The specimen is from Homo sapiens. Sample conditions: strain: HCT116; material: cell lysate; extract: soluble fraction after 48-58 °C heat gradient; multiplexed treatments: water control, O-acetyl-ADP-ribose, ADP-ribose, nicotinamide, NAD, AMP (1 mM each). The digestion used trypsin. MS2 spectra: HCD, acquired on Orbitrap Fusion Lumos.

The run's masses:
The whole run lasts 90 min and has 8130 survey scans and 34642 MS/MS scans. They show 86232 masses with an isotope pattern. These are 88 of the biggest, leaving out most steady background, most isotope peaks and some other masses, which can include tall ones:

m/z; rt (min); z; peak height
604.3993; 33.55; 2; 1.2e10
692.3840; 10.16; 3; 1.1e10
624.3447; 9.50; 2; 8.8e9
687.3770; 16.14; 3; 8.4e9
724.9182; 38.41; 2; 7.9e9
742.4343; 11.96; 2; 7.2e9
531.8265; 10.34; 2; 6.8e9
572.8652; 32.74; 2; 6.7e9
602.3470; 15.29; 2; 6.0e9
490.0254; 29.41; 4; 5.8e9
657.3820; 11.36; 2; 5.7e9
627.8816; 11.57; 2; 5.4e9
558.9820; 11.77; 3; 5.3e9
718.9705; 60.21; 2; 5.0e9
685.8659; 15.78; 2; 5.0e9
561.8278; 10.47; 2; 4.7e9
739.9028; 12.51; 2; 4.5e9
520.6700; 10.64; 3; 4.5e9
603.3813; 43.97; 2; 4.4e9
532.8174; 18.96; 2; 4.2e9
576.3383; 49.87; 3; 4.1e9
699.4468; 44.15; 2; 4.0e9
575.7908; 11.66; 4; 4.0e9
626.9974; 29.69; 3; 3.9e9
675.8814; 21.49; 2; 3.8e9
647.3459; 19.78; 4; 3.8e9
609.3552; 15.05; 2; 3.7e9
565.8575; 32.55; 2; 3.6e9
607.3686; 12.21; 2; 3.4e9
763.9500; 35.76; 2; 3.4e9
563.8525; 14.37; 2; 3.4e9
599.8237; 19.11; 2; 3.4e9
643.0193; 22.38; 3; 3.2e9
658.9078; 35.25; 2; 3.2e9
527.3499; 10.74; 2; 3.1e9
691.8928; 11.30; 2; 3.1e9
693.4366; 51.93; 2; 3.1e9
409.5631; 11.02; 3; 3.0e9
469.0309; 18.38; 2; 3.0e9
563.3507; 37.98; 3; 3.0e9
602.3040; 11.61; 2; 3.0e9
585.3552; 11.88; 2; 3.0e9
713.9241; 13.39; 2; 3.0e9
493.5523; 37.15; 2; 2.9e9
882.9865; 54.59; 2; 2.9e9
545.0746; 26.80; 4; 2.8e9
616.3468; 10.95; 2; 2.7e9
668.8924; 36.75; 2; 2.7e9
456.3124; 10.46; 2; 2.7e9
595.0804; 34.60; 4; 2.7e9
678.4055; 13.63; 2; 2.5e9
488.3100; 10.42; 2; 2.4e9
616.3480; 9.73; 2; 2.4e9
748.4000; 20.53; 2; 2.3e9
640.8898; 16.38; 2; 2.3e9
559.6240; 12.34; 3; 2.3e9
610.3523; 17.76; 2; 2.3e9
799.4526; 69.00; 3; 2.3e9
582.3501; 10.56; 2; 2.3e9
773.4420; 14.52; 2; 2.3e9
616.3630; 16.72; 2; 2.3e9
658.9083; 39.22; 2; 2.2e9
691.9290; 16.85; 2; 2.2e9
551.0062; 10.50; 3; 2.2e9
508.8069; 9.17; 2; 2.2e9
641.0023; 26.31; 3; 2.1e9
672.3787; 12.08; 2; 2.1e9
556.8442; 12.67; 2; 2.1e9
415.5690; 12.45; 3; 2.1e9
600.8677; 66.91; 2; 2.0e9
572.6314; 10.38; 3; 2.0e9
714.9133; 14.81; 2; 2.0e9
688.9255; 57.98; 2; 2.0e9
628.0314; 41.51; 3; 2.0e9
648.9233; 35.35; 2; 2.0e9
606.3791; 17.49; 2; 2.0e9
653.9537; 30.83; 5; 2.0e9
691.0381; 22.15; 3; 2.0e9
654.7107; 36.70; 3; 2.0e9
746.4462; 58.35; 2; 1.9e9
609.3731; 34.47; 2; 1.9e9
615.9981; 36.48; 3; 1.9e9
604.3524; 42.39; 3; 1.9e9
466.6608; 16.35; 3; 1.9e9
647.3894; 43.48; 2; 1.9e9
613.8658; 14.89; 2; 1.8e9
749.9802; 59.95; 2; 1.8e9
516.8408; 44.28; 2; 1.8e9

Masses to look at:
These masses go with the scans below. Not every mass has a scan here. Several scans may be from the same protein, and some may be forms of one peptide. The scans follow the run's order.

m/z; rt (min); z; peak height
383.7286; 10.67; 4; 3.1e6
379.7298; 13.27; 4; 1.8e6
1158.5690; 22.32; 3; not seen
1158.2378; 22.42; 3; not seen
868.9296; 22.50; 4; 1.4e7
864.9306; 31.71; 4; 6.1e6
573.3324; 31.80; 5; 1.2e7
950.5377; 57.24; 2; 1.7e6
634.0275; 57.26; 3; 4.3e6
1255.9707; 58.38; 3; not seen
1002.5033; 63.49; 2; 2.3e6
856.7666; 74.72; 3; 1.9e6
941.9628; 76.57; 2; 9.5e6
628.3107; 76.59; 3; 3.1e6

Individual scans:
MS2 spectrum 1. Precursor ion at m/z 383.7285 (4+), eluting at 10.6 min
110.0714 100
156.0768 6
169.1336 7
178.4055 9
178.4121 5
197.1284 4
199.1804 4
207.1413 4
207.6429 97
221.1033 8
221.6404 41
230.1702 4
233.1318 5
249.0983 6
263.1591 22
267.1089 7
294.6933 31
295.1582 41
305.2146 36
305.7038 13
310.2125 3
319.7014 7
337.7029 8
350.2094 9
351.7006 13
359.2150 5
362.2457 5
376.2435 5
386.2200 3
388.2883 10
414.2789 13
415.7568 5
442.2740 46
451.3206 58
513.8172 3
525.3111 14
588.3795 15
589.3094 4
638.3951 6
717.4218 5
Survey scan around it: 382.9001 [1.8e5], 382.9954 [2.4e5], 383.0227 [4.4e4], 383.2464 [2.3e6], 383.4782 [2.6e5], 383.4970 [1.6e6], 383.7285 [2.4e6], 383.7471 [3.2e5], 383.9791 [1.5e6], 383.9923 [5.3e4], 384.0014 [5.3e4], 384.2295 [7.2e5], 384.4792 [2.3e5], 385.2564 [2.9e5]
Best hit: [+304.2071]-HM[+15.9949]IIEHK[+304.2071]
Estimated confidence: 0.50
Close rivals: [+304.2071]-HM[+15.9949]LLEHK[+304.2071] (0.50)
From: Inositol-3-phosphate synthase 1 (ISYNA1, Q9NPH2) (or a close relative)
Interpreted peaks for the leading candidate: 451.3206 -> y1; 588.3795 -> y2; 294.6933 -> y2²⁺; 717.4218 -> y3; 359.2150 -> y3²⁺; 415.7568 -> y4²⁺; 442.2740 -> b1; 221.6404 -> b1²⁺; 589.3094 -> b2; 295.1582 -> b2²⁺; 351.7006 -> b3²⁺; 350.2094 -> y3-H2O²⁺; 525.3111 -> b2-CH4SO; 638.3951 -> b3-CH4SO; 414.2789 -> a1; 249.0983 -> int EH-H2O; 267.1089 -> int EH; 110.0714 -> Imm-H; 305.2146 -> cleaved tag

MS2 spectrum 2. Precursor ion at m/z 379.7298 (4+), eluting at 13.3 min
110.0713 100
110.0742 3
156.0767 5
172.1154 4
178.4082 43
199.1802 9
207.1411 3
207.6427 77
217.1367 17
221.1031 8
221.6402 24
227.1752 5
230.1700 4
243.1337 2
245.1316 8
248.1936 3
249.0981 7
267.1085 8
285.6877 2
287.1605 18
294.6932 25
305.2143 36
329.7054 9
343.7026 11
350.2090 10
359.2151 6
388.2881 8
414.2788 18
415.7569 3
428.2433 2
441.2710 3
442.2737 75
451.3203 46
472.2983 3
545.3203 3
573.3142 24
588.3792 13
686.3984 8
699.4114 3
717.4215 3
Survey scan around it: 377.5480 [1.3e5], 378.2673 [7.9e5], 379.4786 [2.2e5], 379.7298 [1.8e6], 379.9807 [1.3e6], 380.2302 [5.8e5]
Best hit: [+304.2071]-HMIIEHK[+304.2071]
Estimated confidence: 0.50
Close rivals: [+304.2071]-HMLLEHK[+304.2071] (0.50)
From: Inositol-3-phosphate synthase 1 (ISYNA1, Q9NPH2) (or a close relative)
Interpreted peaks for the leading candidate: 451.3203 -> y1; 588.3792 -> y2; 294.6932 -> y2²⁺; 717.4215 -> y3; 359.2151 -> y3²⁺; 415.7569 -> y4²⁺; 472.2983 -> y5²⁺; 442.2737 -> b1; 221.6402 -> b1²⁺; 573.3142 -> b2; 287.1605 -> b2²⁺; 686.3984 -> b3; 343.7026 -> b3²⁺; 699.4114 -> y3-H2O; 350.2090 -> y3-H2O²⁺; 414.2788 -> a1; 545.3203 -> a2; 199.1802 -> int II-CO; 217.1367 -> int MI-CO; 227.1752 -> int II; 243.1337 -> int IE; 245.1316 -> int MI; 249.0981 -> int EH-H2O; 267.1085 -> int EH; 110.0713 -> Imm-H; 305.2143 -> cleaved tag

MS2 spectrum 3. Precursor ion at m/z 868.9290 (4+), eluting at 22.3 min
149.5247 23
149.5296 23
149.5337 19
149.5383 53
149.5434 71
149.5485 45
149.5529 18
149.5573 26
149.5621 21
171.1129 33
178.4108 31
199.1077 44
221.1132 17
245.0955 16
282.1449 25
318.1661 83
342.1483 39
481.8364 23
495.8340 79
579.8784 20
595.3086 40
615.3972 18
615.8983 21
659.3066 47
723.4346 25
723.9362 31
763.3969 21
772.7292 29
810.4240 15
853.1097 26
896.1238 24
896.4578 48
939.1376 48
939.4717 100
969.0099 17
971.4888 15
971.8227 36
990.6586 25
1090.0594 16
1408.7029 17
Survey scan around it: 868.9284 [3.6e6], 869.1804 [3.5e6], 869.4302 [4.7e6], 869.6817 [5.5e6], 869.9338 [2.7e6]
Best hit: [+304.2071]-K[+304.2071]GPVPAATN[+0.9840]GC[+57.0215]TGDANGHLQEEPPM[+15.9949]PTT
Estimated confidence: 0.75
Close rivals: [+304.2071]-K[+304.2071]GPVPAATNGC[+57.0215]TGDAN[+0.9840]GHLQEEPPM[+15.9949]PTT (0.05)
From: Inositol-3-phosphate synthase 1 (ISYNA1, Q9NPH2)
Interpreted peaks for the leading candidate: 221.1132 -> y2; 318.1661 -> y3; 659.3066 -> y6; 990.6586 -> b4; 495.8340 -> b4²⁺; 579.8784 -> b6²⁺; 615.3972 -> b7²⁺; 723.4346 -> b9²⁺; 595.3086 -> y6-CH4SO; 342.1483 -> int PPM[+15.9949]; 615.8983 -> b7²⁺+i; 723.9362 -> b9²⁺+i

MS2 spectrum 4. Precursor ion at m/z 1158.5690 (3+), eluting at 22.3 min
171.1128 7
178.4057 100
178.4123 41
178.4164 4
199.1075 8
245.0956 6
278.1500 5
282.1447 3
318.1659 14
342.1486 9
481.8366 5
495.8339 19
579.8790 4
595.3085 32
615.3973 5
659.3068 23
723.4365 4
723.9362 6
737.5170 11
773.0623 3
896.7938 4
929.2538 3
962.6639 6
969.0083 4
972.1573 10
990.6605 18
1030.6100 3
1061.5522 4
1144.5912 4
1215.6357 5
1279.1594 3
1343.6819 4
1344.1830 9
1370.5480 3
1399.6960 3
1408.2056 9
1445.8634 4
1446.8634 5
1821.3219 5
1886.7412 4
Best hit: [+304.2071]-K[+304.2071]GPVPAATN[+0.9840]GC[+57.0215]TGDANGHLQEEPPM[+15.9949]PTT selected as M+1
Estimated confidence: 0.85
From: Inositol-3-phosphate synthase 1 (ISYNA1, Q9NPH2)
Interpreted peaks: 318.1659 -> y3; 659.3068 -> y6; 737.5170 -> b1; 990.6605 -> b4; 495.8339 -> b4²⁺; 579.8790 -> b6²⁺; 615.3973 -> b7²⁺; 1445.8634 -> b9; 723.4365 -> b9²⁺; 595.3085 -> y6-CH4SO; 962.6639 -> a4; 342.1486 -> int PPM[+15.9949]; 723.9362 -> b9²⁺+i; 1446.8634 -> b9+i

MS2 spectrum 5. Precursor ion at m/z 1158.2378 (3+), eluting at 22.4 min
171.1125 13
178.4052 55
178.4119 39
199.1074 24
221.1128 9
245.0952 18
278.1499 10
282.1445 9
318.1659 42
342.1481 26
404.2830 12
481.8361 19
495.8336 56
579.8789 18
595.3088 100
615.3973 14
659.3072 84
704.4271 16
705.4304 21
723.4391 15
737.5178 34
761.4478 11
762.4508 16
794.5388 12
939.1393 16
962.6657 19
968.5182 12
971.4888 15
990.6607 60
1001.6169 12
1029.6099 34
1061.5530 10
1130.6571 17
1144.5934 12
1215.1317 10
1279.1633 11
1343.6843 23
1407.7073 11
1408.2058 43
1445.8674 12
Best hit: [+304.2071]-K[+304.2071]GPVPAATN[+0.9840]GC[+57.0215]TGDANGHLQEEPPM[+15.9949]PTT
Estimated confidence: 0.85
From: Inositol-3-phosphate synthase 1 (ISYNA1, Q9NPH2)
Interpreted peaks: 221.1128 -> y2; 318.1659 -> y3; 659.3072 -> y6; 737.5178 -> b1; 794.5388 -> b2; 990.6607 -> b4; 495.8336 -> b4²⁺; 579.8789 -> b6²⁺; 615.3973 -> b7²⁺; 1445.8674 -> b9; 723.4391 -> b9²⁺; 968.5182 -> b14²⁺; 1407.7073 -> b22²⁺; 595.3088 -> y6-CH4SO; 962.6657 -> a4; 342.1481 -> int PPM[+15.9949]

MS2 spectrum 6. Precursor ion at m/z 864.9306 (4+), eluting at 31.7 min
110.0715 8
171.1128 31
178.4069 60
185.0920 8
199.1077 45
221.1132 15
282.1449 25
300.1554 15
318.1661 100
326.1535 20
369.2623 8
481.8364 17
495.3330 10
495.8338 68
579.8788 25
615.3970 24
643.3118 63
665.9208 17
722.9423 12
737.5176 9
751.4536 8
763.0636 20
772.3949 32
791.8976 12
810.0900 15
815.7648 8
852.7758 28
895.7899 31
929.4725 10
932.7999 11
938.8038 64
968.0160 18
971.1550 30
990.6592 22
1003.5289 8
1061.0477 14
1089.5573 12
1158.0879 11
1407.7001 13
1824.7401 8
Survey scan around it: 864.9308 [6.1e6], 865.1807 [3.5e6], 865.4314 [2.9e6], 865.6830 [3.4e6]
Against scan 5, this peptide measures about 16.00 Da lighter. Recurring here: that scan's b1, b4, b4²⁺, b6²⁺, b7²⁺, b22²⁺, y2 and y3. Shifted by that mass: scan 5's y6 to 643.3118.
Best hit: [+304.2071]-K[+304.2071]GPVPAATNGC[+57.0215]TGDAN[+0.9840]GHLQEEPPMPTT
Estimated confidence: 0.98
From: Inositol-3-phosphate synthase 1 (ISYNA1, Q9NPH2)
Interpreted peaks: 221.1132 -> y2; 318.1661 -> y3; 643.3118 -> y6; 737.5176 -> b1; 369.2623 -> b1²⁺; 990.6592 -> b4; 495.8338 -> b4²⁺; 579.8788 -> b6²⁺; 615.3970 -> b7²⁺; 665.9208 -> b8²⁺; 722.9423 -> b9²⁺; 751.4536 -> b10²⁺; 968.0160 -> b14²⁺; 1003.5289 -> b15²⁺; 1061.0477 -> b16²⁺; 1089.5573 -> b17²⁺; 1158.0879 -> b18²⁺; 772.3949 -> b18³⁺; 810.0900 -> b19³⁺; 852.7758 -> b20³⁺; 895.7899 -> b21³⁺; 1407.7001 -> b22²⁺; 938.8038 -> b22³⁺; 971.1550 -> b23³⁺; 300.1554 -> y3-H2O; 171.1128 -> int PT-CO; 199.1077 -> int PT; 326.1535 -> int PPM; 110.0715 -> Imm-H

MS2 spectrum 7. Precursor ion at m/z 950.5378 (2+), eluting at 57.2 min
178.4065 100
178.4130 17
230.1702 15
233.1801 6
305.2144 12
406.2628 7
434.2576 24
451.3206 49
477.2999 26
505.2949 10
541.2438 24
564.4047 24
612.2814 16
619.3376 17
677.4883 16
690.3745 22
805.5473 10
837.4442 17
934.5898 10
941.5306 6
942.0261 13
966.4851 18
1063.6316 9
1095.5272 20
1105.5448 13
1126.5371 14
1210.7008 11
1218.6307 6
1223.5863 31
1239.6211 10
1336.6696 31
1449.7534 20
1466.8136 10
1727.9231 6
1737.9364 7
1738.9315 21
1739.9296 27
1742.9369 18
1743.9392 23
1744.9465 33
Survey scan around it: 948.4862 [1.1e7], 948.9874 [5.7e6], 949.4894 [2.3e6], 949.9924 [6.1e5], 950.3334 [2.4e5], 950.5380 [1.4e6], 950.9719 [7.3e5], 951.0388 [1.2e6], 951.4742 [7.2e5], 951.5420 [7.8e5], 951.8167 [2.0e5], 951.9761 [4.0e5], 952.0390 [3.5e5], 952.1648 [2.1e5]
Best hit: [+304.2071]-EANAFEEQLLK[+304.2071]
Estimated confidence: 0.99
From: Mitotic checkpoint serine/threonine-protein kinase BUB1 (BUB1, O43683)
Interpreted peaks: 451.3206 -> y1; 564.4047 -> y2; 677.4883 -> y3; 805.5473 -> y4; 934.5898 -> y5; 1063.6316 -> y6; 1210.7008 -> y7; 1466.8136 -> y10; 434.2576 -> b1; 505.2949 -> b2; 619.3376 -> b3; 690.3745 -> b4; 837.4442 -> b5; 966.4851 -> b6; 1095.5272 -> b7; 1223.5863 -> b8; 1336.6696 -> b9; 1449.7534 -> b10; 406.2628 -> a1; 477.2999 -> a2; 941.5306 -> p-H2O²⁺; 942.0261 -> p-NH3²⁺; 305.2144 -> cleaved tag

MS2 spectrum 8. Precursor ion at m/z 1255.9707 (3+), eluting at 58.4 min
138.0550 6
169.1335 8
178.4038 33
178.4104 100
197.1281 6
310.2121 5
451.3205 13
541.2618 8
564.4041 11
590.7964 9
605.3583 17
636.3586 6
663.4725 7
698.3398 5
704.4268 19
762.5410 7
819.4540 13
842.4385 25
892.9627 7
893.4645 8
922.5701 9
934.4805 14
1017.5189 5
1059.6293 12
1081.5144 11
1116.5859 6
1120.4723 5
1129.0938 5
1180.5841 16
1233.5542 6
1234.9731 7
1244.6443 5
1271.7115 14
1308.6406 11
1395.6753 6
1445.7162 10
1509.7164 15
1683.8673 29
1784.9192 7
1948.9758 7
Best hit: [+304.2071]-SNVVDDM[+15.9949]VQSNPVLYTPGEEPDHC[+57.0215]VVIK[+304.2071]
Estimated confidence: 0.99
From: Inositol-3-phosphate synthase 1 (ISYNA1, Q9NPH2)
Interpreted peaks: 451.3205 -> y1; 564.4041 -> y2; 663.4725 -> y3; 762.5410 -> y4; 922.5701 -> y5; 1059.6293 -> y6; 1271.7115 -> y8; 636.3586 -> y8²⁺; 1683.8673 -> y12; 842.4385 -> y12²⁺; 1784.9192 -> y13; 892.9627 -> y13²⁺; 1129.0938 -> y17²⁺; 605.3583 -> b3; 704.4268 -> b4; 819.4540 -> b5; 934.4805 -> b6; 1081.5144 -> b7; 1180.5841 -> b8; 1308.6406 -> b9; 1395.6753 -> b10; 1509.7164 -> b11; 1017.5189 -> b7-CH4SO; 1116.5859 -> b8-CH4SO; 1244.6443 -> b9-CH4SO; 1445.7162 -> b11-CH4SO; 169.1335 -> int PV-CO; 197.1281 -> int PV; 310.2121 -> int PVL; 893.4645 -> y13²⁺+i

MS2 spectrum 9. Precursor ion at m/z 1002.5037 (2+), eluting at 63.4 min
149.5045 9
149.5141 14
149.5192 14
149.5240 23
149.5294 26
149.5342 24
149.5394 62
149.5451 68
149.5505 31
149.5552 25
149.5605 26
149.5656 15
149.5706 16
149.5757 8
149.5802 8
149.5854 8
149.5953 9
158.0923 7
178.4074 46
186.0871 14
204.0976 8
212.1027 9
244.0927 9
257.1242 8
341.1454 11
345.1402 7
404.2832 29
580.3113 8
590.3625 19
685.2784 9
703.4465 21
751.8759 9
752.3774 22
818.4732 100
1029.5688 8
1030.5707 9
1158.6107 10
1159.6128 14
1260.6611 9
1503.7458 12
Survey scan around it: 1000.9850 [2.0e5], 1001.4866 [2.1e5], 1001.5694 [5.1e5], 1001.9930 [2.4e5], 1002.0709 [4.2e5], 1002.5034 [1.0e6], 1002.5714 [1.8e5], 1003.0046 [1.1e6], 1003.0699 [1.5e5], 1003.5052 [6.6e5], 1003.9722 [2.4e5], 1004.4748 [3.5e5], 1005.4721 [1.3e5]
Best hit: [+304.2071]-VWLDPNETNEIANAN
Estimated confidence: 0.99
From: Large ribosomal subunit protein eL19 (RPL19, P84098)
Interpreted peaks: 204.0976 -> y2; 404.2832 -> b1; 590.3625 -> b2; 703.4465 -> b3; 818.4732 -> b4; 1029.5688 -> b6; 1158.6107 -> b7; 186.0871 -> y2-H2O; 257.1242 -> int ANA; 341.1454 -> int PNE; 345.1402 -> int NET; 685.2784 -> int PNETNE; 1030.5707 -> b6+i; 1159.6128 -> b7+i

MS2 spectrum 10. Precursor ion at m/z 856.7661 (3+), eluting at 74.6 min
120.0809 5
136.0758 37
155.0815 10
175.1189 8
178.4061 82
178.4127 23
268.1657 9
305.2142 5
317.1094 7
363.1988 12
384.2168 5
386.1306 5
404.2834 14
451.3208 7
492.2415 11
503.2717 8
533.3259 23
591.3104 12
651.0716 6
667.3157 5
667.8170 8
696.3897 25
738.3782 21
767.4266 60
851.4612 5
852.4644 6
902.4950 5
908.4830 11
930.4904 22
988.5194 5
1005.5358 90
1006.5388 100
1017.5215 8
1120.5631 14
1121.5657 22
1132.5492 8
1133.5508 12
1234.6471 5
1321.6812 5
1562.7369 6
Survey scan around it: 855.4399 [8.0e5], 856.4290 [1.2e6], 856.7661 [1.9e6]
Best hit: [+304.2071]-VEYAYSDNSLDPGLFVESTR selected as M+2
Estimated confidence: 0.99
From: Max-like protein X (MLX, Q9UH92)
Interpreted peaks: 175.1189 -> y1; 363.1988 -> y3; 492.2415 -> y4; 591.3104 -> y5; 738.3782 -> y6; 851.4612 -> y7; 908.4830 -> y8; 1005.5358 -> y9; 503.2717 -> y9²⁺; 1120.5631 -> y10; 404.2834 -> b1; 533.3259 -> b2; 696.3897 -> b3; 767.4266 -> b4; 930.4904 -> b5; 1017.5215 -> b6; 1132.5492 -> b7; 988.5194 -> y9-NH3; 902.4950 -> a5; 155.0815 -> int PG; 268.1657 -> int PGL; 317.1094 -> int SDN; 120.0809 -> Imm-F; 136.0758 -> Imm-Y; 305.2142 -> cleaved tag; 852.4644 -> y7+i; 1006.5388 -> y9+i; 1121.5657 -> y10+i; 1133.5508 -> b7+i

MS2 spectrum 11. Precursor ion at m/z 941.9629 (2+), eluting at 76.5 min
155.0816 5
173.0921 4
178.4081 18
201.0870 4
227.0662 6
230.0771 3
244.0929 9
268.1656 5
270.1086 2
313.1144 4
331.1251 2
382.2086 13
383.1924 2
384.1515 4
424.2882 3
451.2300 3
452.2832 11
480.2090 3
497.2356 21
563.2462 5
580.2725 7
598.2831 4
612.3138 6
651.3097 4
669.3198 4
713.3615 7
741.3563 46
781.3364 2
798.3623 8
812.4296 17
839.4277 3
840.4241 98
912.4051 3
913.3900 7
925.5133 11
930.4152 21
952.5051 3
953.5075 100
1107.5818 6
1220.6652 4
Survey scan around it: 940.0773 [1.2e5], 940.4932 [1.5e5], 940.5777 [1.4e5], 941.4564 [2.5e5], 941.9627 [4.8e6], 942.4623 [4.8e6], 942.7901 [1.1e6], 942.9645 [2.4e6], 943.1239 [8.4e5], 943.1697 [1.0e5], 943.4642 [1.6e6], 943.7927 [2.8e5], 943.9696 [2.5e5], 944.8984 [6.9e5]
Best hit: [+304.2071]-FC[+57.0215]EVIPGLNDTAEN
Estimated confidence: 0.99
From: Inositol-3-phosphate synthase 1 (ISYNA1, Q9NPH2)
Interpreted peaks: 930.4152 -> y9; 452.2832 -> b1; 612.3138 -> b2; 741.3563 -> b3; 840.4241 -> b4; 953.5075 -> b5; 1107.5818 -> b7; 1220.6652 -> b8; 244.0929 -> y2-H2O; 912.4051 -> y9-H2O; 913.3900 -> y9-NH3; 424.2882 -> a1; 713.3615 -> a3; 812.4296 -> a4; 925.5133 -> a5; 155.0816 -> int PG; 173.0921 -> int TA; 201.0870 -> int AE; 230.0771 -> int ND; 268.1656 -> int IPG; 313.1144 -> int NDT-H2O; 331.1251 -> int NDT; 382.2086 -> int PGLN; 497.2356 -> int PGLND; 598.2831 -> int PGLNDT

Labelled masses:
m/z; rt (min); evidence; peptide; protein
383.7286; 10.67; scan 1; [+304.2071]-HM[+15.9949]IIEHK[+304.2071] (I or L uncertain); ISYNA1 (or a close relative)
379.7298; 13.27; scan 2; [+304.2071]-HMIIEHK[+304.2071] (I or L uncertain); ISYNA1 (or a close relative)
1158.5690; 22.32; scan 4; [+304.2071]-K[+304.2071]GPVPAATN[+0.9840]GC[+57.0215]TGDANGHLQEEPPM[+15.9949]PTT selected as M+1; ISYNA1
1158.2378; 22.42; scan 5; [+304.2071]-K[+304.2071]GPVPAATN[+0.9840]GC[+57.0215]TGDANGHLQEEPPM[+15.9949]PTT; ISYNA1
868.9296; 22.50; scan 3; [+304.2071]-K[+304.2071]GPVPAATN[+0.9840]GC[+57.0215]TGDANGHLQEEPPM[+15.9949]PTT (site uncertain); ISYNA1
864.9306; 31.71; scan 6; [+304.2071]-K[+304.2071]GPVPAATNGC[+57.0215]TGDAN[+0.9840]GHLQEEPPMPTT; ISYNA1
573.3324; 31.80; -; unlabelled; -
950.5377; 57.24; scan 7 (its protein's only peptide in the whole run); [+304.2071]-EANAFEEQLLK[+304.2071]; BUB1 (rests on one peptide)
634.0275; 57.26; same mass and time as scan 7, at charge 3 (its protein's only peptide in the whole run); [+304.2071]-EANAFEEQLLK[+304.2071]; BUB1 (rests on one peptide)
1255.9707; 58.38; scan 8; [+304.2071]-SNVVDDM[+15.9949]VQSNPVLYTPGEEPDHC[+57.0215]VVIK[+304.2071]; ISYNA1
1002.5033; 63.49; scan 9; [+304.2071]-VWLDPNETNEIANAN; RPL19
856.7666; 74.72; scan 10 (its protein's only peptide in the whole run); [+304.2071]-VEYAYSDNSLDPGLFVESTR selected as M+2; MLX (rests on one peptide)
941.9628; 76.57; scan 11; [+304.2071]-FC[+57.0215]EVIPGLNDTAEN; ISYNA1
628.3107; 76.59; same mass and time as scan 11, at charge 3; [+304.2071]-FC[+57.0215]EVIPGLNDTAEN; ISYNA1

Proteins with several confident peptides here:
- Scans 1, 2, 3, 4, 5, 6, 8 and 11: 4 peptides of Inositol-3-phosphate synthase 1 (ISYNA1, Q9NPH2). These scans cover residues 234-247, 357-384, 501-507 and 531-558 of its 558 residues. 1 of the peptides could also come from a close relative.